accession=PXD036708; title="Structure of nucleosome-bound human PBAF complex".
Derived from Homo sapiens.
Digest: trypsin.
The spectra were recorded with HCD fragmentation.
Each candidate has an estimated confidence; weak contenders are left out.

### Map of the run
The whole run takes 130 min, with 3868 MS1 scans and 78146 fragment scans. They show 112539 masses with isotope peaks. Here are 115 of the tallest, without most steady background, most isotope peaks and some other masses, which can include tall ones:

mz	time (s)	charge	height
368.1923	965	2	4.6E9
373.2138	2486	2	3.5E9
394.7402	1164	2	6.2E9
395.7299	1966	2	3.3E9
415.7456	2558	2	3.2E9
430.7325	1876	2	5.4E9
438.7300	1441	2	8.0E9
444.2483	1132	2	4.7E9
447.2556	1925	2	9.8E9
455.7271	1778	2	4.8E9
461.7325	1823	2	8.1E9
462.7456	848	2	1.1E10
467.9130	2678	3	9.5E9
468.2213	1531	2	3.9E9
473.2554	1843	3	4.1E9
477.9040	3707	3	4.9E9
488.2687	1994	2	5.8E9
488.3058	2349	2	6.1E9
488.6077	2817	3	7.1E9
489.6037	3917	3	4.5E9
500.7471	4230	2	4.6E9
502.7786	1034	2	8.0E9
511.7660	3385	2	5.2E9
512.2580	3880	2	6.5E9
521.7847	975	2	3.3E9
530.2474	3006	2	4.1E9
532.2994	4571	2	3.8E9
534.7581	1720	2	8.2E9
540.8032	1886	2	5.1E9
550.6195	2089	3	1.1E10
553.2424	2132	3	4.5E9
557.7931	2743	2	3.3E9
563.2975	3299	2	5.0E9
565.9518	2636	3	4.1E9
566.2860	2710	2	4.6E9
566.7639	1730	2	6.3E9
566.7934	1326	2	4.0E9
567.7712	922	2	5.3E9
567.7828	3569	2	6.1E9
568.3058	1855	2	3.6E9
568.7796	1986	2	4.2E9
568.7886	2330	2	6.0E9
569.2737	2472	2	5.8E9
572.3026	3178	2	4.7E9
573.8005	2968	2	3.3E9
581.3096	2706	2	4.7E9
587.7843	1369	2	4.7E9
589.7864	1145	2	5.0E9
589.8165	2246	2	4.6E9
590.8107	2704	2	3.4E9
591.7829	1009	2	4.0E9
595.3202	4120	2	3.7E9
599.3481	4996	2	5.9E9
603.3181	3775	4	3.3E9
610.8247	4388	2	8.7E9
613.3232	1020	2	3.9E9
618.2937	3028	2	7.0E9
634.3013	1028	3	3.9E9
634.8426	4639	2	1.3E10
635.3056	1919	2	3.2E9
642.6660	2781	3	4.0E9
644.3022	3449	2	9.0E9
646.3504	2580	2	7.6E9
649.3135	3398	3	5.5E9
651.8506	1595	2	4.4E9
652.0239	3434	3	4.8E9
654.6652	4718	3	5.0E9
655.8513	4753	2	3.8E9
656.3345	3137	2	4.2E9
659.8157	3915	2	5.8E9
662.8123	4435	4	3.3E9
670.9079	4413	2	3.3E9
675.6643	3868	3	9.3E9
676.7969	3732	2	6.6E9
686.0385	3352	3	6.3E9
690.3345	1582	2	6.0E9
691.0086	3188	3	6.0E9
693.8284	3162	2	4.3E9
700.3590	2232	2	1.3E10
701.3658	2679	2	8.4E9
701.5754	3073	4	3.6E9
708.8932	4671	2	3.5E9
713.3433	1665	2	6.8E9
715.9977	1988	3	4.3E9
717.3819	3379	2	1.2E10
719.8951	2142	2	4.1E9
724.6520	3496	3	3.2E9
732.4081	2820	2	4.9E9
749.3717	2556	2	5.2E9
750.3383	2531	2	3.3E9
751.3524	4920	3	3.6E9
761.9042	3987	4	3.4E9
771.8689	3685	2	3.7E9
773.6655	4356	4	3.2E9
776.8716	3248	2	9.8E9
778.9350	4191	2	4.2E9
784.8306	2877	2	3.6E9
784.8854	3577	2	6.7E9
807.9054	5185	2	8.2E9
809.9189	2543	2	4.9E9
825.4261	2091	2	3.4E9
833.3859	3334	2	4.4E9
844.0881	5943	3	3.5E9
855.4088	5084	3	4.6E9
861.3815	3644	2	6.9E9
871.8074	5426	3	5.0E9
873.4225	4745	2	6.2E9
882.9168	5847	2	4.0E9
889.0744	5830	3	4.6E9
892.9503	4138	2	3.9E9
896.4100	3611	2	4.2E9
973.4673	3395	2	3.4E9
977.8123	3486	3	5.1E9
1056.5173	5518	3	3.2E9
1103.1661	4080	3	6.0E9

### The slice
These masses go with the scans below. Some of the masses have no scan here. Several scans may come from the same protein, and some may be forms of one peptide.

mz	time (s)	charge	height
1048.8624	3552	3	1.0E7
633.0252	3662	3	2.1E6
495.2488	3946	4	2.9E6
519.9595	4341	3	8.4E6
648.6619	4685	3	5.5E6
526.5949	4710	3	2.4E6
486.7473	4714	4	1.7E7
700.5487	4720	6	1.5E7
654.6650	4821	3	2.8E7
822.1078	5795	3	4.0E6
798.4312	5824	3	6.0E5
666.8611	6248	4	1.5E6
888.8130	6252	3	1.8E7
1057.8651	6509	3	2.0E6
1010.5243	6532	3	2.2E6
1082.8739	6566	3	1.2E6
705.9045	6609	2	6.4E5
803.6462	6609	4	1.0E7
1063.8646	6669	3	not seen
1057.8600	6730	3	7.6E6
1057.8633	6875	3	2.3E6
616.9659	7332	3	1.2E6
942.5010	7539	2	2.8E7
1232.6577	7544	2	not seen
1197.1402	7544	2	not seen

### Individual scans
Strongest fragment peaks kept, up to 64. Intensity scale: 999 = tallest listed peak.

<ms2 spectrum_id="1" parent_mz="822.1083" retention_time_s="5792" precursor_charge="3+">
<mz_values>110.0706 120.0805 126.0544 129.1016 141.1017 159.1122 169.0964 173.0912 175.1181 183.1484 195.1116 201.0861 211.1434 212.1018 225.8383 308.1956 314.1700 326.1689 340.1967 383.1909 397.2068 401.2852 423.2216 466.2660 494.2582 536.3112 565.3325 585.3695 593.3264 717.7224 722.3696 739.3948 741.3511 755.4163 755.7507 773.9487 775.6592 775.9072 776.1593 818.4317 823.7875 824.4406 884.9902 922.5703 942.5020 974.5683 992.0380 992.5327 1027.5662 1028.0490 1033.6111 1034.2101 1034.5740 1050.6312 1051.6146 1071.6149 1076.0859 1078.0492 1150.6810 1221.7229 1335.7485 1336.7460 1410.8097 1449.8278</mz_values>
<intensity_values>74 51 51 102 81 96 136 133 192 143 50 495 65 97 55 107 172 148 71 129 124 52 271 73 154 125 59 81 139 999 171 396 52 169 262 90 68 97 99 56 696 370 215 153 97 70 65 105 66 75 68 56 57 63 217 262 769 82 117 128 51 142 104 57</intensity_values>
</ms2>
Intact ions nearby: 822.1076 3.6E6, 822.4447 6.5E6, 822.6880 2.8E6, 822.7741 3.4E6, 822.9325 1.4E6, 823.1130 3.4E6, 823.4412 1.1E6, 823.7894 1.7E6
Fragment ions: y1 +R at 175.1181; y3 +II at 401.2852; y8 at 974.5683; y9 +P at 1071.6149; y9^2 at 536.3112; y12 +PNK at 1410.8097; y15^2 +PNF at 884.9902; y16^2 +D at 942.5020; y17^2 +V at 992.0380; y18^2 +A at 1027.5662; y19^2 +P at 1076.0859; y19^3 at 717.7224; y20^3 +I at 755.4163; b2 +AE at 201.0861; b3 +I at 314.1700; a2 at 173.0912; internal PPL at 308.1956; internal PNK at 340.1967; internal PAVD at 383.1909; F immonium at 120.0805; y20^3 M+1 at 755.7507; y17^2 M+1 at 992.5327
Top hit: AEIPAVDPNFPNKPPLTFDIIR
Estimated confidence: 99%

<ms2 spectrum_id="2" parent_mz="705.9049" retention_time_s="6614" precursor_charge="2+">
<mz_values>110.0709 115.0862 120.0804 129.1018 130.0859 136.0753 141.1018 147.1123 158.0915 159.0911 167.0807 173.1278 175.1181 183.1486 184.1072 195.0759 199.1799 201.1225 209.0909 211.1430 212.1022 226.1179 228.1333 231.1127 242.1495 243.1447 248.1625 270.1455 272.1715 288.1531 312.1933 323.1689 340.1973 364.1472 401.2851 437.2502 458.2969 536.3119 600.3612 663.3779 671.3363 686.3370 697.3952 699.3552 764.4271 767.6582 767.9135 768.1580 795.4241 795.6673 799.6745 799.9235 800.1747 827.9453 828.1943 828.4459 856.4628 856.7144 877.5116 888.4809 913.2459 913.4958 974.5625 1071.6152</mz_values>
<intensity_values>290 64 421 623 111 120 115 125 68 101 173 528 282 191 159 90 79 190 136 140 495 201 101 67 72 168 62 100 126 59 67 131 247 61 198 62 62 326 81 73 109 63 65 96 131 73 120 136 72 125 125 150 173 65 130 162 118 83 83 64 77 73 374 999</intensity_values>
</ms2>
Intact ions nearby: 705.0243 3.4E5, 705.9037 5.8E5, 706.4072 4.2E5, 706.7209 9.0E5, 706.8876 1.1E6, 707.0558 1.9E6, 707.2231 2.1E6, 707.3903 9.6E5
Compared with scan 1, this peptide measures about 1053.51 Da lighter. Shared peaks include that scan's y1, y3, y8, y9 and y9^2.
Fragment ions: y1 +R at 175.1181; y3 +II at 401.2851; y5 +FD at 663.3779; y6 +T at 764.4271; y7 +L at 877.5116; y8 +P at 974.5625; y9 +P at 1071.6152; y9^2 at 536.3119; y10^2 +K at 600.3612; b2 +PN at 212.1022; b3 +K at 340.1973; b4 +P at 437.2502; y1-17 at 158.0915; b2-17 at 195.0759; b3-17 at 323.1689; a2 at 184.1072; p-17^2 at 697.3952; internal PL-28 at 183.1486; internal PL at 211.1430; internal NK at 243.1447; internal PLT at 312.1933; internal TFD at 364.1472; internal PPLTFD at 671.3363; F immonium at 120.0804
Top hit: PNKPPLTFDIIR
Estimated confidence: 99%

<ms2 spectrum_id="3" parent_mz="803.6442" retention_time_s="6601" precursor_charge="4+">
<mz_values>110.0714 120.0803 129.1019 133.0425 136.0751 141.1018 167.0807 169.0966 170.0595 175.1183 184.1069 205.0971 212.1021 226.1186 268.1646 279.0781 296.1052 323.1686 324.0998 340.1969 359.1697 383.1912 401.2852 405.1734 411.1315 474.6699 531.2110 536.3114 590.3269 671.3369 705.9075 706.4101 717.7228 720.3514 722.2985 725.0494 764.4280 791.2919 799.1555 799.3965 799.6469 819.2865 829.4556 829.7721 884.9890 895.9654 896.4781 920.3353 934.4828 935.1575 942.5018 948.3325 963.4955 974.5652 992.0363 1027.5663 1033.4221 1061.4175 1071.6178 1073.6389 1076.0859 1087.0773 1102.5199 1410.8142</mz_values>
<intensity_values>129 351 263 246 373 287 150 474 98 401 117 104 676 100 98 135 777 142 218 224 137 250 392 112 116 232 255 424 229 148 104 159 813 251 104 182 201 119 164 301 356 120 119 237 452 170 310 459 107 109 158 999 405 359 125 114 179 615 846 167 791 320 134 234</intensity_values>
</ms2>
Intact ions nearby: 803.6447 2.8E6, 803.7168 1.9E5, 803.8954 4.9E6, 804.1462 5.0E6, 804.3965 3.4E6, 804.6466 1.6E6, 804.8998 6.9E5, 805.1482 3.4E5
Against scan 1, the neutral mass is about 747.24 Da heavier. The peaks in common include that scan's y9, y9^2, y12, y15^2, y16^2, y17^2, y19^2 and y19^3. Moved by the same mass: that scan's b2 to 948.3325 (b8 here), b3 to 1061.4175 (b9 here).
Fragment ions: y1 +R at 175.1183; y3 +II at 401.2852; y6 +TFD at 764.4280; y8 +PL at 974.5652; y9 +P at 1071.6178; y9^2 at 536.3114; y12 +PNK at 1410.8142; y12^2 at 705.9075; y15^2 +PNF at 884.9890; y15^3 at 590.3269; y16^2 +D at 942.5018; y17^2 +V at 992.0363; y19^2 +PA at 1076.0859; y19^3 at 717.7228; y25^3 at 934.4828; y26^3 +S at 963.4955; b2 +C(cam)Y at 324.0998; b3 +S at 411.1315; b7 at 819.2865; b8 +E at 948.3325; b9 +I at 1061.4175; a1 at 133.0425; a2 at 296.1052; a8 at 920.3353; a9 at 1033.4221; p-17^4 at 799.3965; internal PA-28 at 141.1018; internal PA at 169.0966; internal PN-28 at 184.1069; internal PN at 212.1021; internal PAV at 268.1646; internal PNK at 340.1969; internal PNF at 359.1697; internal PAVD at 383.1912; internal PPLTFD at 671.3369; F immonium at 120.0803; Y immonium at 136.0751; y12^2 M+1 at 706.4101; p-17^4 M+1 at 799.6469
Top hit: C(cam)YSDSLAEIPAVDPNFPNKPPLTFDIIR + a sodium ion in place of a proton (+21.982 Da) (site open)
Estimated confidence: 90%

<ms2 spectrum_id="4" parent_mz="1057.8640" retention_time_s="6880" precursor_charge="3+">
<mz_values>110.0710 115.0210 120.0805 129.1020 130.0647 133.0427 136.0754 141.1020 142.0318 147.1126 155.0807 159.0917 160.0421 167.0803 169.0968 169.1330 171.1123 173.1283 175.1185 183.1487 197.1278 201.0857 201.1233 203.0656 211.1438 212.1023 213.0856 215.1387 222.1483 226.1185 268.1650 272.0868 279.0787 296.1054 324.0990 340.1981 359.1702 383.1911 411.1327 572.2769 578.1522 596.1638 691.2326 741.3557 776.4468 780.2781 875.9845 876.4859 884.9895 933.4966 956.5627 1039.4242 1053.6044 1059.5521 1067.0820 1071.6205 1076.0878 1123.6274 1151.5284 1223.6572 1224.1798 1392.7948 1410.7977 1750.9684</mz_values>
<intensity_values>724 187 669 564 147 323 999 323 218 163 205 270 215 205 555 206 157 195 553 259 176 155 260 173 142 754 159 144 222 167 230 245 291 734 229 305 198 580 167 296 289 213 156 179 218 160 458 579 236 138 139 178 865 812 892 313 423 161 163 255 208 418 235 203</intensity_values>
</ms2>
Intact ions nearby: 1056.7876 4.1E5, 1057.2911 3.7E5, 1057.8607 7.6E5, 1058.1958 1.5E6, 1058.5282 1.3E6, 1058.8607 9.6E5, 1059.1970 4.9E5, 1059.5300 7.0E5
Fragment ions: nothing assigned
Top hit: unknown

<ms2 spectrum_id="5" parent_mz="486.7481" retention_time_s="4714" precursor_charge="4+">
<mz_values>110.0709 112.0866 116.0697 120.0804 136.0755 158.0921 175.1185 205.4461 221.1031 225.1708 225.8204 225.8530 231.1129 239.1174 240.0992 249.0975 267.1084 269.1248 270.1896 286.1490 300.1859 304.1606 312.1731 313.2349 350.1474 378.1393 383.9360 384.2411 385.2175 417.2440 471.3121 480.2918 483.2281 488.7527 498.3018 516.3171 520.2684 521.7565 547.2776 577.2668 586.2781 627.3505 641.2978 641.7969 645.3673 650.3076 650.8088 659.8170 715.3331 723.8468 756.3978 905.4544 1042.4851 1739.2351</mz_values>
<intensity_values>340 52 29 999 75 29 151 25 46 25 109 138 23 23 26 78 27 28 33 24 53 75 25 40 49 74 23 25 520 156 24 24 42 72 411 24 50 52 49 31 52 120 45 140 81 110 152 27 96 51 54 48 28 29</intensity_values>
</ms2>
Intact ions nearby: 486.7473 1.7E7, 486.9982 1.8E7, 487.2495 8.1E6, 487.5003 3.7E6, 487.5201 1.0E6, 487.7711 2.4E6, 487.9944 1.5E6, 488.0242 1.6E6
Fragment ions: y1 +R at 175.1185; y2 +E at 304.1606; y3 +L at 417.2440; y4 +V at 516.3171; y5 +E(-h2o) at 627.3505; y7 +MF at 905.4544; y8^2 +H at 521.7565; y9^2 +E at 586.2781; y10^2 +Q at 650.3076; y11^2 +F at 723.8468; b2 +RL at 270.1896; b3 +D at 385.2175; b4 +L at 498.3018; b5 +F at 645.3673; b8^2 +QEH at 520.2684; y1-17 at 158.0921; y2-18 at 286.1490; y10-18^2 at 641.2978; y10-17^2 at 641.7969; y11-17^2 at 715.3331; b4-18 at 480.2918; b6-17 at 756.3978; b9-17^2 at 577.2668; b10-17^2 at 650.8088; internal EH-18 at 249.0975; internal EH at 267.1084; H immonium at 110.0709; R-17 immonium at 112.0866; F immonium at 120.0804
Top hit: RLDLFQEHMFE(-h2o)VLER
Estimated confidence: 90%

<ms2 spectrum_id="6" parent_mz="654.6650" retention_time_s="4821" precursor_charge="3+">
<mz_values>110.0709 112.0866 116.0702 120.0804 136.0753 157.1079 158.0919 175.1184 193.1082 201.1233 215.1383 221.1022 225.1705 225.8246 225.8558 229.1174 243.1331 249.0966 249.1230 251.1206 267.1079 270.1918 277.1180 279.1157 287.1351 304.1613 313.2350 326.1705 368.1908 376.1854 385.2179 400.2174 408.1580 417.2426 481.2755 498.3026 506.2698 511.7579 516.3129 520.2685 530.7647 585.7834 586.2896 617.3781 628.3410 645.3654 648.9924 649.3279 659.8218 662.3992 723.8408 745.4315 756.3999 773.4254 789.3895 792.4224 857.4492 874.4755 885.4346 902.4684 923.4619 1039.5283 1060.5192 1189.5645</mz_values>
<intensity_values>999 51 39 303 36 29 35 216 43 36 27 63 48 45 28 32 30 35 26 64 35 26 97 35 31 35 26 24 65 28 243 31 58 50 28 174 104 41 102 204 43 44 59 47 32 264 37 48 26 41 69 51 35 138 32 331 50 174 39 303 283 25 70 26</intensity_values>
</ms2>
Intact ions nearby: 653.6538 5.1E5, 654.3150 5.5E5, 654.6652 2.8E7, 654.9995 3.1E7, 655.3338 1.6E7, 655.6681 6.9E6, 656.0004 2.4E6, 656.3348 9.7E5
Compared with scan 5, this peptide measures about 18.01 Da heavier. Recurring here: that scan's b3, b4, b5, b8^2, y1, y2, y3 and y4. Moved by the same mass, divided by the ion's charge: scan 5's y7 to 923.4619, y8^2 to 530.7647.
Fragment ions: y1 +R at 175.1184; y2 +E at 304.1613; y3 +L at 417.2426; y4 +V at 516.3129; y6 +FE at 792.4224; y7 +M at 923.4619; y8 +H at 1060.5192; y8^2 at 530.7647; y9 +E at 1189.5645; y12^2 +LFQ at 789.3895; b2 +RL at 270.1918; b3 +D at 385.2179; b4 +L at 498.3026; b5 +F at 645.3654; b6 +Q at 773.4254; b7 +E at 902.4684; b8 +H at 1039.5283; b8^2 at 520.2685; b9^2 +M at 585.7834; b11^2 +FE at 723.8408; y1-18 at 157.1079; y1-17 at 158.0919; y2-17 at 287.1351; y3-17 at 400.2174; b3-17 at 368.1908; b4-17 at 481.2755; b5-17 at 628.3410; b6-17 at 756.3999; b7-17 at 885.4346; b8-17^2 at 511.7579; a5 at 617.3781; a6 at 745.4315; a7 at 874.4755; p-17^3 at 648.9924; internal LD-28 at 201.1233; internal LE-28 at 215.1383; internal LD at 229.1174; internal LE at 243.1331; internal EH-18 at 249.0966; internal FE-28 at 249.1230; internal MF-28 at 251.1206; internal EH at 267.1079; internal FE at 277.1180; internal MF at 279.1157; internal DLF at 376.1854; internal MFE at 408.1580; H immonium at 110.0709; R-17 immonium at 112.0866; F immonium at 120.0804; b9^2 M+1 at 586.2896; p-17^3 M+1 at 649.3279
Top hit: RLDLFQEHMFEVLER
Estimated confidence: 99%

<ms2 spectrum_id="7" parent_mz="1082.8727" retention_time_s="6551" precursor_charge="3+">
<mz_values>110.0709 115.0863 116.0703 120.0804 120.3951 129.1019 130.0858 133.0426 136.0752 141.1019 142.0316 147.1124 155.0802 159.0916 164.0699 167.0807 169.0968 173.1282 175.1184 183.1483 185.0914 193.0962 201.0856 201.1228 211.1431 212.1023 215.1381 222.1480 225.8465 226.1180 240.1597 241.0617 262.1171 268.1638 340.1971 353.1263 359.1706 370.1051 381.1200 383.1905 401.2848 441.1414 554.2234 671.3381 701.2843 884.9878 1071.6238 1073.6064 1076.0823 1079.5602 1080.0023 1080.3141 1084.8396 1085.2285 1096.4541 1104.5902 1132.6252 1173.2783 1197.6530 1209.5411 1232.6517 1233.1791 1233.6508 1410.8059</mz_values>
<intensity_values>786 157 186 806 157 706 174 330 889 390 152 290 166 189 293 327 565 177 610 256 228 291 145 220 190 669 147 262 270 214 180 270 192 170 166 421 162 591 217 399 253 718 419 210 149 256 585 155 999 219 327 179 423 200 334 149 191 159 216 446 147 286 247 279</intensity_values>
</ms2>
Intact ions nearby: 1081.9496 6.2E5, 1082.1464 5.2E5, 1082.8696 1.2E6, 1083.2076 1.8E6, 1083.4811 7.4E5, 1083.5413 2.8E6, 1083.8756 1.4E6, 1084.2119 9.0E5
Fragment ions: nothing assigned
Top hit: none found

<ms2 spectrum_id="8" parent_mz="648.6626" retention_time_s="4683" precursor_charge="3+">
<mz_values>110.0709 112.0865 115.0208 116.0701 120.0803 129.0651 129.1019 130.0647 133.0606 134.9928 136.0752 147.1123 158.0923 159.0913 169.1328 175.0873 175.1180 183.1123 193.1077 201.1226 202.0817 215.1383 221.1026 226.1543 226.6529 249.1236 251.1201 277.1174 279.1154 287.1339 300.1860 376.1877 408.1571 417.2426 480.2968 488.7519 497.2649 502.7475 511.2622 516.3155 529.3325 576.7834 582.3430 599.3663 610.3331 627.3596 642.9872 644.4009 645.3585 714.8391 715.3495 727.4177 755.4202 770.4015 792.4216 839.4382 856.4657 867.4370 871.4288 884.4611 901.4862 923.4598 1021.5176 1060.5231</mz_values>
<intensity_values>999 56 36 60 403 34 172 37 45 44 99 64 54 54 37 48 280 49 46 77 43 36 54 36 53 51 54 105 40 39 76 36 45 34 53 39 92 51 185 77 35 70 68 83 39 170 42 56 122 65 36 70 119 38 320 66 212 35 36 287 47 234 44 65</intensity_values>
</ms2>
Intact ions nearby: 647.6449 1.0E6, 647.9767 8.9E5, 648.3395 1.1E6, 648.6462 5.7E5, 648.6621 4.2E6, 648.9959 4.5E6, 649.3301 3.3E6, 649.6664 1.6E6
The same neutral mass as scan 5, at another charge. A modification may sit on another residue here, which would move the fragments between the two sites. Recurring here: that scan's y1, y3 and y4.
Fragment ions: y1 +R at 175.1180; y3 +LE at 417.2426; y4 +V at 516.3155; y5 +E at 645.3585; y6 +F at 792.4216; y7 +M at 923.4598; y8 +H at 1060.5231; b4 at 480.2968; b5 +F at 627.3596; b6 +Q at 755.4202; b7 +E at 884.4611; b8 +H at 1021.5176; b8^2 at 511.2622; b9^2 +M at 576.7834; b11^2 +FE at 714.8391; y1-17 at 158.0923; y2-17 at 287.1339; b5-17 at 610.3331; b7-17 at 867.4370; b8-17^2 at 502.7475; a5 at 599.3663; a7 at 856.4657; p-17^3 at 642.9872; internal FE-28 at 249.1236; internal MF-28 at 251.1201; internal FE at 277.1174; internal MF at 279.1154; internal FEV at 376.1877; internal MFE at 408.1571; H immonium at 110.0709; R-17 immonium at 112.0865; F immonium at 120.0803
Top hit: RLD(-h2o)LFQEHMFEVLER
Estimated confidence: 85%

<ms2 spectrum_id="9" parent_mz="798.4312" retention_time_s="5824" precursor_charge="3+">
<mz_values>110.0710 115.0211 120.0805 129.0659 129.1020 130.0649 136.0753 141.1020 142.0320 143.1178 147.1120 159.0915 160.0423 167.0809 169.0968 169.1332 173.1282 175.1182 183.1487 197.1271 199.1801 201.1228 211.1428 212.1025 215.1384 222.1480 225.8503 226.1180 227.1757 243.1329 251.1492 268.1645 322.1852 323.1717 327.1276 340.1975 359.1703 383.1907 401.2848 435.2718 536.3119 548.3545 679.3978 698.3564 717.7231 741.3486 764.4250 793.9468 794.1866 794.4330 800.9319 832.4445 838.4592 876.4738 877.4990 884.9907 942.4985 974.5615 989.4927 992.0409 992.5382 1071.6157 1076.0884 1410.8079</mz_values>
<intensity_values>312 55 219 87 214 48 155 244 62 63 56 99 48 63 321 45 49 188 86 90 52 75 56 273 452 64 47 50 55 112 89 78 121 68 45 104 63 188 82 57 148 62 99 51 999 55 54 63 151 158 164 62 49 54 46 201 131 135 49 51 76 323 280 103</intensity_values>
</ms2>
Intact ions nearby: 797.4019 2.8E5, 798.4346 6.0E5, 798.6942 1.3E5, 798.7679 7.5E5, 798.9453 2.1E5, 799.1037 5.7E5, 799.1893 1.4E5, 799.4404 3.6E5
Compared with scan 1, the neutral mass is about 71.03 Da lighter. Recurring here: that scan's y9, y9^2, y12, y15^2, y16^2, y17^2, y19^2 and y19^3. Moved by the same mass: that scan's b3 to 243.1329 (b2 here).
Fragment ions: y1 +R at 175.1182; y3 +II at 401.2848; y6 +TFD at 764.4250; y7 +L at 877.4990; y8 +P at 974.5615; y9 +P at 1071.6157; y9^2 at 536.3119; y12 +PNK at 1410.8079; y15^2 +PNF at 884.9907; y16^2 +D at 942.4985; y17^2 +V at 992.0409; y19^2 +PA at 1076.0884; y19^3 at 717.7231; b2 +EI at 243.1329; y15-17^2 at 876.4738; a2 at 215.1384; internal PAV at 268.1645; internal DPN at 327.1276; internal PNK at 340.1975; internal PNF at 359.1703; internal PAVD at 383.1907; internal PNFPNK at 698.3564; F immonium at 120.0805; y17^2 M+1 at 992.5382
Top hit: EIPAVDPNFPNKPPLTFDIIR
Estimated confidence: 99%

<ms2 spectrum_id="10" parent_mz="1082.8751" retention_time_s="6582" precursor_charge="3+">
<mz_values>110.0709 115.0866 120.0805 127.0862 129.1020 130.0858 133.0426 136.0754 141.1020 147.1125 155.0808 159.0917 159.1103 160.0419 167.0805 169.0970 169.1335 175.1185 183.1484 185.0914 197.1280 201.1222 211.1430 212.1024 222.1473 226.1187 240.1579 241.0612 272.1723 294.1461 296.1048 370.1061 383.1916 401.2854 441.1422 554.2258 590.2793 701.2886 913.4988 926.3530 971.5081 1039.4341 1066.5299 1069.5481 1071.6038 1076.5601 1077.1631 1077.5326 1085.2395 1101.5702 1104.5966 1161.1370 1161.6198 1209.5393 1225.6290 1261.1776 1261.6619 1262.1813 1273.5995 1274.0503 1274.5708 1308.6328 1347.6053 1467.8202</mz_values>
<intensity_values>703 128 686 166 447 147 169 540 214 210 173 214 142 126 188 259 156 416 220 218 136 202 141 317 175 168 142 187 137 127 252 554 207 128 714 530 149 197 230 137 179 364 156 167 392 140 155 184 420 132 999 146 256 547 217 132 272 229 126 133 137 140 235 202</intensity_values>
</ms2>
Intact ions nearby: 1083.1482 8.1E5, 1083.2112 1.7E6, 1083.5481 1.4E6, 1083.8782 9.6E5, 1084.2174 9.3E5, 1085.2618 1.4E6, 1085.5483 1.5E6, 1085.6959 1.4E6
Fragment ions: y1 +R at 175.1185; y3 +II at 401.2854; y9 at 1071.6038; y12 +PNK(cam) at 1467.8202; y15^2 +PNF at 913.4988; y19^2 at 1104.5966; y20^2 +I at 1161.1370; y22^2 +AE at 1261.1776; b8 at 926.3530; b9 +I at 1039.4341; a1 at 133.0426; a2 at 296.1048; internal PAVD at 383.1916; F immonium at 120.0805; Y immonium at 136.0754
Top hit: C(cam)YSDSLAEIPAVDPNFPNK(cam)PPLTFDIIR
Estimated confidence: 35%

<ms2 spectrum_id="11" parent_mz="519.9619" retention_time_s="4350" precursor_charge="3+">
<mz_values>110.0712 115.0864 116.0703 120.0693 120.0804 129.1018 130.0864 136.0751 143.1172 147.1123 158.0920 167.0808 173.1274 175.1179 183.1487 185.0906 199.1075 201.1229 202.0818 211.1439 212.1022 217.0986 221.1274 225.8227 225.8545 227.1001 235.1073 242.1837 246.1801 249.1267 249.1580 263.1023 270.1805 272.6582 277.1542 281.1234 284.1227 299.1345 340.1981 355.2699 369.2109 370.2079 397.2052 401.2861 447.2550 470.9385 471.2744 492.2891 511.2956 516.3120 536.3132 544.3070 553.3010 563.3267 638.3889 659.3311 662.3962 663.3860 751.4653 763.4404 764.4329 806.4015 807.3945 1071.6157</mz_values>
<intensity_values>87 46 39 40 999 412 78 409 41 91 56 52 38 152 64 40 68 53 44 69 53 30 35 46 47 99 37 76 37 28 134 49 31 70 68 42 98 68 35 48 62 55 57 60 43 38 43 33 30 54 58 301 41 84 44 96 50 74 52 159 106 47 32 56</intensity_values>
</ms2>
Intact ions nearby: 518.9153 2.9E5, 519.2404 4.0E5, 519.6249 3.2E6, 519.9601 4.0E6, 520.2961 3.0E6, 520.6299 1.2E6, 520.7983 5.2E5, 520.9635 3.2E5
Compared with scan 2, this peptide measures about 147.07 Da heavier. The peaks in common include scan 2's y1, y3, y5, y6, y9 and y9^2.
Fragment ions: y1 +R at 175.1179; y3 +II at 401.2861; y4 +D at 516.3120; y5 +F at 663.3860; y6 +T at 764.4329; y9 +PPL at 1071.6157; y9^2 at 536.3132; y12^3 +PNK at 470.9385; y1-17 at 158.0920; internal PNK at 340.1981; F immonium at 120.0804; y12^3 M+1 at 471.2744
Top hit: FPNKPPLTFDIIR
Estimated confidence: 90%
Likely co-fragmented peptide: LKIPEGLFDPSNVK [z=3] - y1 at 147.1123; b2 at 242.1837; y2 at 246.1801; b3 at 355.2699; y4 at 447.2550; y5 at 544.3070; b6 at 638.3889; y6 at 659.3311; b7 at 751.4653; y7 at 806.4015

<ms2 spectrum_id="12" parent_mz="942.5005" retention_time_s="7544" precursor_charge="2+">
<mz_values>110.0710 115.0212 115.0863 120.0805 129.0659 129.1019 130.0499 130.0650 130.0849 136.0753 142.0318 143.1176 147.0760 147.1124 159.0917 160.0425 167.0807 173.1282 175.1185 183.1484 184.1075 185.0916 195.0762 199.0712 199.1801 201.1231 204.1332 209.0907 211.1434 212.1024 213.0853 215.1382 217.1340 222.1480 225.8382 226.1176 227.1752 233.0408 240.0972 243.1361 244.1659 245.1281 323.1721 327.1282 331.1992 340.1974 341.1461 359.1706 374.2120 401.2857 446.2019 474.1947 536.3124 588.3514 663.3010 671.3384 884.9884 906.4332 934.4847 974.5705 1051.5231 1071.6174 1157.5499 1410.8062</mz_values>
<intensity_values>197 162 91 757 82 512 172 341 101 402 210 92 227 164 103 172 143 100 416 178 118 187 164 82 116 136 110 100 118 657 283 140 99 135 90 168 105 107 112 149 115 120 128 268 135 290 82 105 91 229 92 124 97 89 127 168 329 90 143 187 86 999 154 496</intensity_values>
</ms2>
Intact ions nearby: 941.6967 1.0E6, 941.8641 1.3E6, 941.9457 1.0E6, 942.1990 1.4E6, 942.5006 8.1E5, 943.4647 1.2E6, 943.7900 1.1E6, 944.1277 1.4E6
Relative to scan 11, the neutral mass is about 326.12 Da heavier. Shared peaks include scan 11's y1, y3, y9 and y9^2.
Fragment ions: y1 +R at 175.1185; y3 +II at 401.2857; y8 at 974.5705; y9 +P at 1071.6174; y9^2 at 536.3124; y12 +PNK at 1410.8062; y15^2 +PNF at 884.9884; b2 +DP at 213.0853; b3 +N at 327.1282; b4 +F at 474.1947; b2-18 at 195.0762; a2 at 185.0916; a4 at 446.2019; internal PNK at 340.1974; internal PNF at 359.1706; internal PPLTFD at 671.3384; F immonium at 120.0805
Top hit: DPNFPNKPPLTFDIIR
Estimated confidence: 99%

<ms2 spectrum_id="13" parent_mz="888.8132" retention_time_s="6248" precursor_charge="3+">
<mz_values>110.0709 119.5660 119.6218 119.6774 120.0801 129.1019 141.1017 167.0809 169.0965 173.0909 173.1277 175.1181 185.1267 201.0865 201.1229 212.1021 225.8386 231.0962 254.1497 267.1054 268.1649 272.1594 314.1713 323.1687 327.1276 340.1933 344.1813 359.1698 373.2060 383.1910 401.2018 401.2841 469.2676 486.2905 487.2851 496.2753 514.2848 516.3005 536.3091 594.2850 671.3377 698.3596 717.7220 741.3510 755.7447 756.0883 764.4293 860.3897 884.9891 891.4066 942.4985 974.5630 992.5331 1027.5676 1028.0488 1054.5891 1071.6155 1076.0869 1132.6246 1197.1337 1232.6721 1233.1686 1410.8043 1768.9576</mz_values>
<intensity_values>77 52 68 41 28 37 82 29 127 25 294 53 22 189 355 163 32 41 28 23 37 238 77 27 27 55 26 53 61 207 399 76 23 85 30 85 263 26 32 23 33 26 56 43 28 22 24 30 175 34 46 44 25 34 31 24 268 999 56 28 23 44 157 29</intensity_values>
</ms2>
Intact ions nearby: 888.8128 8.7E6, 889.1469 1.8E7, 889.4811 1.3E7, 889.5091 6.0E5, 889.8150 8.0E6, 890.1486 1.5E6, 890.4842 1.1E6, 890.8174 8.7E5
Compared with scan 1, this peptide measures about 200.11 Da heavier. Shared peaks include that scan's y8, y9, y9^2, y12, y15^2, y16^2, y18^2 and y19^2. Moved by the same mass: scan 1's b2 to 401.2018 (b4 here), b3 to 514.2848 (b5 here).
Fragment ions: y1 +R at 175.1181; y3 +II at 401.2841; y6 +TFD at 764.4293; y8 +PL at 974.5630; y9 +P at 1071.6155; y9^2 at 536.3091; y12 +PNK at 1410.8043; y15 +PNF at 1768.9576; y15^2 at 884.9891; y16^2 +D at 942.4985; y18^2 +AV at 1027.5676; y19^2 +P at 1076.0869; y20^2 +I at 1132.6246; y21^2 +E at 1197.1337; y22^2 +A at 1232.6721; b2 +SL at 201.1229; b3 +A at 272.1594; b4 +E at 401.2018; b5 +I at 514.2848; y9-17 at 1054.5891; b3-18 at 254.1497; b4-18 at 383.1910; b5-18 at 496.2753; b19-18^2 at 992.5331; a2 at 173.1277; a4 at 373.2060; a5 at 486.2905; internal PA-28 at 141.1017; internal PA at 169.0965; internal AE-28 at 173.0909; internal LA at 185.1267; internal AE at 201.0865; internal PN at 212.1021; internal PAV at 268.1649; internal LAE at 314.1713; internal DPN at 327.1276; internal PNF at 359.1698; internal PAVDPN at 594.2850; internal PPLTFD at 671.3377; internal PNFPNK at 698.3596; F immonium at 120.0801; y22^2 M+1 at 1233.1686
Top hit: SLAEIPAVDPNFPNKPPLTFDIIR
Estimated confidence: 99%

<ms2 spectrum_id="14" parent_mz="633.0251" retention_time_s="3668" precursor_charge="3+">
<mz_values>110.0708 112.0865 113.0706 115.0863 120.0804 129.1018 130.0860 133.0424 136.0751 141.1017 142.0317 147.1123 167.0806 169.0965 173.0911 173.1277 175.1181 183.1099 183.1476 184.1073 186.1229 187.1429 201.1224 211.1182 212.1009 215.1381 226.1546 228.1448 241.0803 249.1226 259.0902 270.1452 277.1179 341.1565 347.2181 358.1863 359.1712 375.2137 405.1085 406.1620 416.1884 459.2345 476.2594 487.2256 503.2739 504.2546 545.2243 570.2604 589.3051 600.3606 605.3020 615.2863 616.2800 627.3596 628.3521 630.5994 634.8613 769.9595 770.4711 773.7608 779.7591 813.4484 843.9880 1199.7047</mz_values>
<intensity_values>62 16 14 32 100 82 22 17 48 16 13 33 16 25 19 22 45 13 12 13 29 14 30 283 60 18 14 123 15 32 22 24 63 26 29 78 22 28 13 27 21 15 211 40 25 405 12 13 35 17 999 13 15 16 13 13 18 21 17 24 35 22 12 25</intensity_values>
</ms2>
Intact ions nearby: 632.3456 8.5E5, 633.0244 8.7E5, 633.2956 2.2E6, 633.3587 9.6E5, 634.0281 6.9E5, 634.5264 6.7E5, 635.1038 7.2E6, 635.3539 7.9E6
Fragment ions: y1 +K at 147.1123; y10 at 1199.7047; y10^2 at 600.3606; y13^2 +PNK at 769.9595; b2 +PN at 212.1009; b3 +F at 359.1712; b5 +PN at 570.2604; b9^2 at 503.2739; y1-18 at 129.1018; y1-17 at 130.0860; b3-18 at 341.1565; a2 at 184.1073; p-17^3 at 627.3596; R-17 immonium at 112.0865; F immonium at 120.0804
Top hit: PNFPNKPPLTFDIIRK
Estimated confidence: 65%

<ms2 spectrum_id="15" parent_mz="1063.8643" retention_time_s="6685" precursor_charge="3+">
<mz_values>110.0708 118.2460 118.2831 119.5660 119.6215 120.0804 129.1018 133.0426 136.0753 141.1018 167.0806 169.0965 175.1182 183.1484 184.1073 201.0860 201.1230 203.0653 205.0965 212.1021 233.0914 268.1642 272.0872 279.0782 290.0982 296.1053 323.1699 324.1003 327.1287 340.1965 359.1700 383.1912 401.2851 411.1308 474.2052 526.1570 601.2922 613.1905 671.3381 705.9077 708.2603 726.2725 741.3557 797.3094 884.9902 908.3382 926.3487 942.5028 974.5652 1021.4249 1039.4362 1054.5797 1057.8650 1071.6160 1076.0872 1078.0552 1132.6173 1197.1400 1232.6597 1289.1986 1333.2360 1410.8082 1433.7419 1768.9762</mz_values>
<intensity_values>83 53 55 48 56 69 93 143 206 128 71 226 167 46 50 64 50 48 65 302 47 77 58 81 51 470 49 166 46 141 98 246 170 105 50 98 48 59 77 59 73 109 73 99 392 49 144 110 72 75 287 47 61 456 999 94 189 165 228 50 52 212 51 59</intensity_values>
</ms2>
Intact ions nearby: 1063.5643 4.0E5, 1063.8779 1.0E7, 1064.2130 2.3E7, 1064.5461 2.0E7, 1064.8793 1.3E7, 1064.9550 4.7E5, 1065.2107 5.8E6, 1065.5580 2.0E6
Against scan 3, this peptide measures about 21.98 Da lighter. The peaks in common include that scan's y3, y8, y9, y12, y12^2, y15^2, y16^2 and y19^2. Shifted by that mass: scan 3's b7 to 797.3094, b8 to 926.3487, b9 to 1039.4362.
Fragment ions: y1 +R at 175.1182; y3 +II at 401.2851; y8 at 974.5652; y9 +P at 1071.6160; y12 +PNK at 1410.8082; y12^2 at 705.9077; y15 +PNF at 1768.9762; y15^2 at 884.9902; y16^2 +D at 942.5028; y19^2 +PAV at 1076.0872; y20^2 +I at 1132.6173; y21^2 +E at 1197.1400; y22^2 +A at 1232.6597; y23^2 +L at 1289.1986; y26^2 +SDS at 1433.7419; b2 +C(cam)Y at 324.1003; b3 +S at 411.1308; b4 +D at 526.1570; b5 +S at 613.1905; b6 +L at 726.2725; b7 +A at 797.3094; b8 +E at 926.3487; b9 +I at 1039.4362; y9-17 at 1054.5797; b6-18 at 708.2603; b8-18 at 908.3382; b9-18 at 1021.4249; a1 at 133.0426; a2 at 296.1053; p-18^3 at 1057.8650; internal PA-28 at 141.1018; internal PA at 169.0965; internal PN-28 at 184.1073; internal AE at 201.0860; internal SL at 201.1230; internal SD at 203.0653; internal PN at 212.1021; internal PAV at 268.1642; internal SDS-18 at 272.0872; internal SDS at 290.0982; internal DPN at 327.1287; internal PNK at 340.1965; internal PNF at 359.1700; internal PAVD at 383.1912; internal PPLTFD at 671.3381; F immonium at 120.0804; Y immonium at 136.0753
Top hit: C(cam)YSDSLAEIPAVDPNFPNKPPLTFDIIR
Estimated confidence: 99%

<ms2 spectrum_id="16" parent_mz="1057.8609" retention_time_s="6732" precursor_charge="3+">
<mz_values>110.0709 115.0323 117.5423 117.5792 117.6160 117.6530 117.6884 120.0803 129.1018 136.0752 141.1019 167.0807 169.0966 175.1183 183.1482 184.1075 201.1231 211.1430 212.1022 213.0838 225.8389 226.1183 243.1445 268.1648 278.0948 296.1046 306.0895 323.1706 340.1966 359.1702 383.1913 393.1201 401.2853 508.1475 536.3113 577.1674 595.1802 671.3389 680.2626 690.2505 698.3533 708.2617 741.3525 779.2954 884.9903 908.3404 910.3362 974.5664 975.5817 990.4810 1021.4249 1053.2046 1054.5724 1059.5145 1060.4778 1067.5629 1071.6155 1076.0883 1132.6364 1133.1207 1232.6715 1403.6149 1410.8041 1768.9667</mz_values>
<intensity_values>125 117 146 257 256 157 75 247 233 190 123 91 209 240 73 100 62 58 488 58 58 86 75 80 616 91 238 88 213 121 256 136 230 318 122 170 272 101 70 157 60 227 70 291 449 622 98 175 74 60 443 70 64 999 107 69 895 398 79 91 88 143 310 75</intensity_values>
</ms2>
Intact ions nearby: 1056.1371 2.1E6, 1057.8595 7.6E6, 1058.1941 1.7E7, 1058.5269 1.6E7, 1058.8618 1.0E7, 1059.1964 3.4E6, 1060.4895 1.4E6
Fragment ions: y1 +R at 175.1183; y3 +II at 401.2853; y8 at 974.5664; y9 +P at 1071.6155; y9^2 at 536.3113; y12 +PNK at 1410.8041; y15 +PNF at 1768.9667; y15^2 at 884.9903; y19^2 at 1076.0883; y22^2 +AEI at 1232.6715; b4 at 508.1475; b5 +S at 595.1802; b6 +L at 708.2617; b7 +A at 779.2954; b8 +E at 908.3404; b9 +I at 1021.4249; b13 at 1403.6149; y19-17^2 at 1067.5629; b2-18 at 306.0895; b3-18 at 393.1201; b5-18 at 577.1674; b6-18 at 690.2505; a2 at 296.1046; internal PA-28 at 141.1019; internal PA at 169.0966; internal IP-28 at 183.1482; internal PN-28 at 184.1075; internal SL at 201.1231; internal IP at 211.1430; internal PN at 212.1022; internal NK at 243.1445; internal PAV at 268.1648; internal PNK at 340.1966; internal PNF at 359.1702; internal PAVD at 383.1913; internal PPLTFD at 671.3389; F immonium at 120.0803; Y immonium at 136.0752
Top hit: C(cam)YSD(-h2o)SLAEIPAVDPNFPNKPPLTFDIIR
Estimated confidence: 15%
Next best: C(cam)YS(-h2o)DSLAEIPAVDPNFPNKPPLTFDIIR, probability 10%; C(cam)YSDS(-h2o)LAEIPAVDPNFPNKPPLTFDIIR, probability 5%

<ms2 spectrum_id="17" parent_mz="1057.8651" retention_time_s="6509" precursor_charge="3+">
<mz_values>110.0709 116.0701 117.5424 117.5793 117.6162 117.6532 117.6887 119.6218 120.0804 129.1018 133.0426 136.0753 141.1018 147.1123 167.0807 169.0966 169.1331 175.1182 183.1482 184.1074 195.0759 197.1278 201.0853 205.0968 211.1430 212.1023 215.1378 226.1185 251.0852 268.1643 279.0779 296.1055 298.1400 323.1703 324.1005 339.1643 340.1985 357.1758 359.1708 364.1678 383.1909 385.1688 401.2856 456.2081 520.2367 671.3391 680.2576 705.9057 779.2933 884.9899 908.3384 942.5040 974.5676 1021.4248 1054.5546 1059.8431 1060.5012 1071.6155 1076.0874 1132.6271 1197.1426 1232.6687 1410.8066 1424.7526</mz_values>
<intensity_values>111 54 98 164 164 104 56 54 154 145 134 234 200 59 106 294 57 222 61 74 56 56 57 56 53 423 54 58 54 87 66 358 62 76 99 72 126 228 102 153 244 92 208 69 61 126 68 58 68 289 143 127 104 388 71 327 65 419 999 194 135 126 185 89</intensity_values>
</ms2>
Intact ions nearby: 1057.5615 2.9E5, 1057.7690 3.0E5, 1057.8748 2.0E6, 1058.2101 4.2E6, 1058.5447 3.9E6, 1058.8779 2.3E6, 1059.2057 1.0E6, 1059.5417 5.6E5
Fragment ions: y1 +R at 175.1182; y3 +II at 401.2856; y8 at 974.5676; y9 +P at 1071.6155; y12 +PNK at 1410.8066; y12^2 at 705.9057; y15^2 +PNF at 884.9899; y16^2 +D at 942.5040; y19^2 +PAV at 1076.0874; y20^2 +I at 1132.6271; y21^2 +E at 1197.1426; y22^2 +A at 1232.6687; y26^2 at 1424.7526; b2 +C(cam)Y at 324.1005; b7 at 779.2933; b8 +E at 908.3384; b9 +I at 1021.4248; a1 at 133.0426; a2 at 296.1055; internal PA-28 at 141.1018; internal PA at 169.0966; internal IP-28 at 183.1482; internal PN-28 at 184.1074; internal LT-18 at 197.1278; internal AE at 201.0853; internal IP at 211.1430; internal PN at 212.1023; internal LT at 215.1378; internal PAV at 268.1643; internal D(-h2o)SL at 298.1400; internal PNK at 340.1985; internal PNF at 359.1708; internal PAVD at 383.1909; internal SD(-h2o)SL at 385.1688; internal PPLTFD at 671.3391; F immonium at 120.0804; Y immonium at 136.0753
Top hit: C(cam)YSD(-h2o)SLAEIPAVDPNFPNKPPLTFDIIR
Estimated confidence: 15%
Next best: C(cam)YS(-h2o)DSLAEIPAVDPNFPNKPPLTFDIIR, probability 10%; C(cam)YSDS(-h2o)LAEIPAVDPNFPNKPPLTFDIIR, probability 10%

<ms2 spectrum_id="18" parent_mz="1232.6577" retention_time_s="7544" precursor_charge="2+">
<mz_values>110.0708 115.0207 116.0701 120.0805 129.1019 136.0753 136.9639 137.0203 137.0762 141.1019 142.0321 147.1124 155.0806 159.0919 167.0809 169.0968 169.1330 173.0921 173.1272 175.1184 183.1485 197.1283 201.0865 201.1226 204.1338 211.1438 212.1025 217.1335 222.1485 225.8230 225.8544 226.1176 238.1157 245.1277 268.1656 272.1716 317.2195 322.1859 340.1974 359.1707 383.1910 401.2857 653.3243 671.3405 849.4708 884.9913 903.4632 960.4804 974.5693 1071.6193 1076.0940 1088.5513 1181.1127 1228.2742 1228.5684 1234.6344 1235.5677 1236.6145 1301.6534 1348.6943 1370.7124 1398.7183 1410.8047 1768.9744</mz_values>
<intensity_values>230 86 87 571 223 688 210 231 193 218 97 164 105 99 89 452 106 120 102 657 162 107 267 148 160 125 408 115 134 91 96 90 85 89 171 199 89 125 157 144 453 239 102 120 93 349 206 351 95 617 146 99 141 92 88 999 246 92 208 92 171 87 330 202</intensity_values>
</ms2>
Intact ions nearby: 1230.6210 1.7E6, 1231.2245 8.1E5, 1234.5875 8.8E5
Same neutral mass as scan 1, at another charge, but 29 min later. The peaks in common include that scan's b2, y1, y3, y8, y9, y12, y15^2 and y19^2.
Fragment ions: y1 +R at 175.1184; y3 +II at 401.2857; y8 at 974.5693; y9 +P at 1071.6193; y12 +PNK at 1410.8047; y15 +PNF at 1768.9744; y15^2 at 884.9913; y19^2 at 1076.0940; b2 +AE at 201.0865; a2 at 173.0921; internal PAV at 268.1656; internal PNK at 340.1974; internal PNF at 359.1707; internal PAVD at 383.1910; internal PPLTFD at 671.3405; F immonium at 120.0805
Top hit: AEIPAVDPNFPNKPPLTFDIIR
Estimated confidence: 90%

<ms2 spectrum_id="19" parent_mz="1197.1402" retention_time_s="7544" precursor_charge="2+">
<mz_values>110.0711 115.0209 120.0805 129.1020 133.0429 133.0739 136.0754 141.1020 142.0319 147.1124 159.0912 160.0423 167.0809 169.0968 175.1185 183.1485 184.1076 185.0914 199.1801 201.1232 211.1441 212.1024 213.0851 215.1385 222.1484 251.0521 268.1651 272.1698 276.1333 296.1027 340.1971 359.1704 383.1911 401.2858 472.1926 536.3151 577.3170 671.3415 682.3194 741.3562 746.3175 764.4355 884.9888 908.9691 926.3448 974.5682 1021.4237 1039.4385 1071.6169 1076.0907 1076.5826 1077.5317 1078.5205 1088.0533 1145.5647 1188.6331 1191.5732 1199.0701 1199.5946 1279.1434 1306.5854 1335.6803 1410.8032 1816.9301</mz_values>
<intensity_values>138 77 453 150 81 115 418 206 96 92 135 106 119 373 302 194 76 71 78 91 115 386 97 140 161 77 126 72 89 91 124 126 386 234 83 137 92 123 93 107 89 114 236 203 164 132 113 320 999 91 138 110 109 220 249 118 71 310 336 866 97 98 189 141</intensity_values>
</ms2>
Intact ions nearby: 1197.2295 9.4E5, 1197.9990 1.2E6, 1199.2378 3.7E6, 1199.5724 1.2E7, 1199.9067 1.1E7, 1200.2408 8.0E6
Same neutral mass as scan 9, at another charge, but 29 min later. Recurring here: scan 9's y1, y3, y6, y8, y9, y12, y15^2 and y19^2.
Fragment ions: y1 +R at 175.1185; y3 +II at 401.2858; y6 +TFD at 764.4355; y8 +PL at 974.5682; y9 +P at 1071.6169; y12 +PNK at 1410.8032; y15^2 +PNF at 884.9888; y19^2 at 1076.0907; a2 at 215.1385; p-17^2 at 1188.6331; internal PAV at 268.1651; internal PNK at 340.1971; internal PNF at 359.1704; internal PAVD at 383.1911; internal PPLTFD at 671.3415; F immonium at 120.0805
Top hit: EIPAVDPNFPNKPPLTFDIIR
Estimated confidence: 90%

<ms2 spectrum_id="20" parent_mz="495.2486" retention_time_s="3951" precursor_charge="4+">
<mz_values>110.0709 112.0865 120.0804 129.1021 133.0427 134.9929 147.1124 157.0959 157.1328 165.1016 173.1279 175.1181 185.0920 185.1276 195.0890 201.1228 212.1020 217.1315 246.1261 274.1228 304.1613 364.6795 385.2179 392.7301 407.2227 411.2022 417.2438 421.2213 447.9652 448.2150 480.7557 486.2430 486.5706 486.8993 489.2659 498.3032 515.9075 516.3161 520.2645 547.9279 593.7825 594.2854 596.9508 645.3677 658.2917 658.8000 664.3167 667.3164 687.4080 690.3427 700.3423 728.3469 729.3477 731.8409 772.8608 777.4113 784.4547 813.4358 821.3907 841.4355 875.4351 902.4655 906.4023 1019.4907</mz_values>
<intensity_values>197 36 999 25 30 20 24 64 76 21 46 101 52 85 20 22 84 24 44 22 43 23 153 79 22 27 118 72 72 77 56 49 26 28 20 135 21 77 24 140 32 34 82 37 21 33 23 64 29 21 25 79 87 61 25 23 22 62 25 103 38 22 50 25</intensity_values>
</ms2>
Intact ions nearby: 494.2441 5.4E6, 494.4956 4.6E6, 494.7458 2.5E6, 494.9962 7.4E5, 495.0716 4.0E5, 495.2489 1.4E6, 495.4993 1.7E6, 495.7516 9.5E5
Compared with scan 6, the neutral mass is about 15.99 Da heavier. Shared peaks include that scan's b4, b5, b7, b8^2, y1, y2, y3 and y4. Shifted by that mass, divided by the ion's charge: scan 6's b9^2 to 593.7825, b11^2 to 731.8409.
Fragment ions: y1 +R at 175.1181; y2 +E at 304.1613; y3 +L at 417.2438; y4 +V at 516.3161; b3 +RLD at 385.2179; b4 +L at 498.3032; b5 +F at 645.3677; b7 +QE at 902.4655; b8^2 +H at 520.2645; b9^2 +M(ox) at 593.7825; b10^2 +F at 667.3164; b11^2 +E at 731.8409; y9-18^2 at 594.2854; b10-17^2 at 658.8000; b12-17^2 at 772.8608; internal LDLF at 489.2659; H immonium at 110.0709; R-17 immonium at 112.0865; F immonium at 120.0804
Top hit: RLDLFQEHM(ox)FEVLER
Estimated confidence: 99%

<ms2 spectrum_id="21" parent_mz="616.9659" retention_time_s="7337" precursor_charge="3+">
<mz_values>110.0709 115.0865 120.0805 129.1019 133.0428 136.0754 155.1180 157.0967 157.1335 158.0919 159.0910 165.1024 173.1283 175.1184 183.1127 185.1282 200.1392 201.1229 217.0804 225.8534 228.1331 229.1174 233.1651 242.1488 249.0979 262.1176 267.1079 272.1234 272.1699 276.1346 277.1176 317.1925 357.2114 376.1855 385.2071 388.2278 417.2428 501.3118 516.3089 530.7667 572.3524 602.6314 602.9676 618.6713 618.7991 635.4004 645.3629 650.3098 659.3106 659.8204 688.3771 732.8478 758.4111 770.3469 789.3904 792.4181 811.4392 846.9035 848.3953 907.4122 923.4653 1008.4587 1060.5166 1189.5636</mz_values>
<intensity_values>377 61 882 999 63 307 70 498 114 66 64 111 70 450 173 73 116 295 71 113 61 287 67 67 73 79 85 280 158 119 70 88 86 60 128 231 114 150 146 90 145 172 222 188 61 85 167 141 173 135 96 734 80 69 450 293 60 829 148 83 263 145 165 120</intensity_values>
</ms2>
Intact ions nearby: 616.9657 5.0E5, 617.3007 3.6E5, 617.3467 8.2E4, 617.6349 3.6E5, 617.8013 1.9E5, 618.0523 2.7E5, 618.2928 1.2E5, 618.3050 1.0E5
Relative to scan 6, this peptide measures about 113.10 Da lighter. Recurring here: that scan's y1, y3, y4, y6, y7, y8, y8^2 and y9. Shifted by that mass, divided by the ion's charge: that scan's b2 to 157.0967 (b1 here), b3 to 272.1234 (b2 here), b4 to 385.2071 (b3 here), y12^2 to 732.8478 (y11^2 here).
Fragment ions: y1 +R at 175.1184; y3 +LE at 417.2428; y4 +V at 516.3089; y5 +E at 645.3629; y6 +F at 792.4181; y7 +M at 923.4653; y8 +H at 1060.5166; y8^2 at 530.7667; y9 +E at 1189.5636; y10^2 +Q at 659.3106; y11^2 +F at 732.8478; y13^2 +DL at 846.9035; b1 +(carb)-L at 157.0967; b2 +D at 272.1234; b3 +L at 385.2071; b6 +FQE at 789.3904; y1-17 at 158.0919; y10-18^2 at 650.3098; a1 at 129.1019; a3 at 357.2114; internal DL-28 at 201.1229; internal DL at 229.1174; internal EH-18 at 249.0979; internal EH at 267.1079; internal FQ at 276.1346; internal FE at 277.1176; internal DLF at 376.1855; H immonium at 110.0709; F immonium at 120.0805
Top hit: (carb)-LDLFQEHMFEVLER
Estimated confidence: 90%

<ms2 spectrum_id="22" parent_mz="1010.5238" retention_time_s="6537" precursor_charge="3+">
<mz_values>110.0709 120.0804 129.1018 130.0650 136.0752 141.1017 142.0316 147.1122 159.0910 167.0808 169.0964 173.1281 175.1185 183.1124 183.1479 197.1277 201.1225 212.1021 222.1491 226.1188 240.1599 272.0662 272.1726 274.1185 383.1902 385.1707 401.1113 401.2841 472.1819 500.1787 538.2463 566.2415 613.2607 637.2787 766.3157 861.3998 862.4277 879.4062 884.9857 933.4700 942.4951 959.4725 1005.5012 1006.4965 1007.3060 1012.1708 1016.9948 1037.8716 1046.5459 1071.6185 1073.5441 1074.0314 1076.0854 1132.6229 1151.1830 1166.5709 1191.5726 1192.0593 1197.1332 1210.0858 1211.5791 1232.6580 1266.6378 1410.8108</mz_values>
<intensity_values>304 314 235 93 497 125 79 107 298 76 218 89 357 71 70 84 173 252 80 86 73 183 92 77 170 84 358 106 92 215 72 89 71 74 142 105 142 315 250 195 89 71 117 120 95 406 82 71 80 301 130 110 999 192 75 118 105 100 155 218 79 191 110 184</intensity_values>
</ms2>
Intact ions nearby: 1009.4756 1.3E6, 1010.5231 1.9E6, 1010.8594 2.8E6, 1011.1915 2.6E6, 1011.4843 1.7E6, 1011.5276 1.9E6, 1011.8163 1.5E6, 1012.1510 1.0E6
Against scan 15, this peptide measures about 160.02 Da lighter. Recurring here: that scan's y9, y12, y15^2, y16^2, y19^2, y20^2, y21^2 and y22^2. Shifted by that mass: scan 15's b6 to 566.2415 (b5 here), b7 to 637.2787 (b6 here), b8 to 766.3157 (b7 here), b9 to 879.4062 (b8 here).
Fragment ions: y1 +R at 175.1185; y3 +II at 401.2841; y9 at 1071.6185; y12 +PNK at 1410.8108; y15^2 +PNF at 884.9857; y16^2 +D at 942.4951; y19^2 +PAV at 1076.0854; y20^2 +I at 1132.6229; y21^2 +E at 1197.1332; y22^2 +A at 1232.6580; b5 at 566.2415; b6 +A at 637.2787; b7 +E at 766.3157; b8 +I at 879.4062; b8-18 at 861.3998; a5 at 538.2463; internal PA-28 at 141.1017; internal PA at 169.0964; internal SL-28 at 173.1281; internal SL-18 at 183.1124; internal SL at 201.1225; internal PN at 212.1021; internal PAVD at 383.1902; F immonium at 120.0804; Y immonium at 136.0752
Top hit: YSDSLAEIPAVDPNFPNKPPLTFDIIR
Estimated confidence: 90%

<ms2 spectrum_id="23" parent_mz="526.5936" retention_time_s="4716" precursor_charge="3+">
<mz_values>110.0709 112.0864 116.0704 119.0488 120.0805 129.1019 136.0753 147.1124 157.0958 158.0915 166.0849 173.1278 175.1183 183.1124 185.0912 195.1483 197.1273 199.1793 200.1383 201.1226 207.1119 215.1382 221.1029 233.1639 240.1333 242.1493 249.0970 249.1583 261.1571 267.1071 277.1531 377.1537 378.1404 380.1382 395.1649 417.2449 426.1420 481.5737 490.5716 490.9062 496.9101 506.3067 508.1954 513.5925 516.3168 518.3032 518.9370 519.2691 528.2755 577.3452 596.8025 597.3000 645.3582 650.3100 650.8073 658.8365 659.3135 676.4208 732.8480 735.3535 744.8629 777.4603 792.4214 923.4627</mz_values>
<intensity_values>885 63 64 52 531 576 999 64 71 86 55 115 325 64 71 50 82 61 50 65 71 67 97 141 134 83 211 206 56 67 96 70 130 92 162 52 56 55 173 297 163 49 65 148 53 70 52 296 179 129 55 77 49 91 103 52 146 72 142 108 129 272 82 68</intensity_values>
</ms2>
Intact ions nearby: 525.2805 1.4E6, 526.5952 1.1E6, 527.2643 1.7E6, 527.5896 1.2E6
Relative to scan 6, this peptide measures about 384.21 Da lighter. The peaks in common include that scan's y1, y3, y4, y6 and y7. Shifted by that mass: that scan's b5 to 261.1571 (b2 here).
Fragment ions: y1 +R at 175.1183; y3 +LE at 417.2449; y4 +V at 516.3168; y5 +E at 645.3582; y6 +F at 792.4214; y7 +M at 923.4627; y10^2 +QEH at 659.3135; y11^2 +F at 732.8480; b2 +LF at 261.1571; y1-17 at 158.0915; y10-18^2 at 650.3100; y10-17^2 at 650.8073; a2 at 233.1639; internal QEH-18 at 377.1537; internal QEH at 395.1649; H immonium at 110.0709; R-17 immonium at 112.0864; F immonium at 120.0805
Top hit: LFQEHMFEVLER
Estimated confidence: 99%

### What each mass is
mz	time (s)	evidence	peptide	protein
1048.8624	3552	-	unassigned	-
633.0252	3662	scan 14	PNFPNKPPLTFDIIRK (uncertain)	PBRM1, if the peptide is right
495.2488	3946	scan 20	RLDLFQEHM(ox)FEVLER	PBRM1
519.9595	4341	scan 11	FPNKPPLTFDIIR	PBRM1
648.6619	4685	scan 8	RLD(-h2o)LFQEHMFEVLER	PBRM1
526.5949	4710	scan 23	LFQEHMFEVLER	PBRM1
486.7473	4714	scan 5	RLDLFQEHMFE(-h2o)VLER	PBRM1
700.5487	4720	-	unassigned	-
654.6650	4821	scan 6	RLDLFQEHMFEVLER	PBRM1
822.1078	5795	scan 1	AEIPAVDPNFPNKPPLTFDIIR	PBRM1
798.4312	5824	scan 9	EIPAVDPNFPNKPPLTFDIIR	PBRM1
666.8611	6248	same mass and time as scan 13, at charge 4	SLAEIPAVDPNFPNKPPLTFDIIR	PBRM1
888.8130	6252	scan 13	SLAEIPAVDPNFPNKPPLTFDIIR	PBRM1
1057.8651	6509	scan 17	C(cam)YSD(-h2o)SLAEIPAVDPNFPNKPPLTFDIIR (only a guess)	PBRM1, if the peptide is right
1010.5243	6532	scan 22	YSDSLAEIPAVDPNFPNKPPLTFDIIR	PBRM1
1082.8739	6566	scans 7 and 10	C(cam)YSDSLAEIPAVDPNFPNK(cam)PPLTFDIIR (only a guess)	PBRM1, if the peptide is right
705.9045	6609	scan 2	PNKPPLTFDIIR	PBRM1
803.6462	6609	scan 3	C(cam)YSDSLAEIPAVDPNFPNKPPLTFDIIR and a sodium ion in place of a proton (+21.982 Da), position not fixed by the fragments	PBRM1
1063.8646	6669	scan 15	C(cam)YSDSLAEIPAVDPNFPNKPPLTFDIIR	PBRM1
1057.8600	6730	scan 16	C(cam)YSD(-h2o)SLAEIPAVDPNFPNKPPLTFDIIR (only a guess)	PBRM1, if the peptide is right
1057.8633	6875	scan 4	unassigned	-
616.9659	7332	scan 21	(carb)-LDLFQEHMFEVLER	PBRM1
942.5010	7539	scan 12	DPNFPNKPPLTFDIIR	PBRM1
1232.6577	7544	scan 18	AEIPAVDPNFPNKPPLTFDIIR	PBRM1
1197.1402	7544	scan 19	EIPAVDPNFPNKPPLTFDIIR	PBRM1

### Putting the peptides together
- Scans 1, 2, 3, 5, 6, 8, 9, 11, 12, 13, 15, 18, 19, 20, 21, 22 and 23: 11 peptides of Protein polybromo-1 (PBRM1, Q86U86). These scans cover residues 799-826 and 836-850 of its 1689 residues. Scans 10, 14, 16 and 17 may belong here too.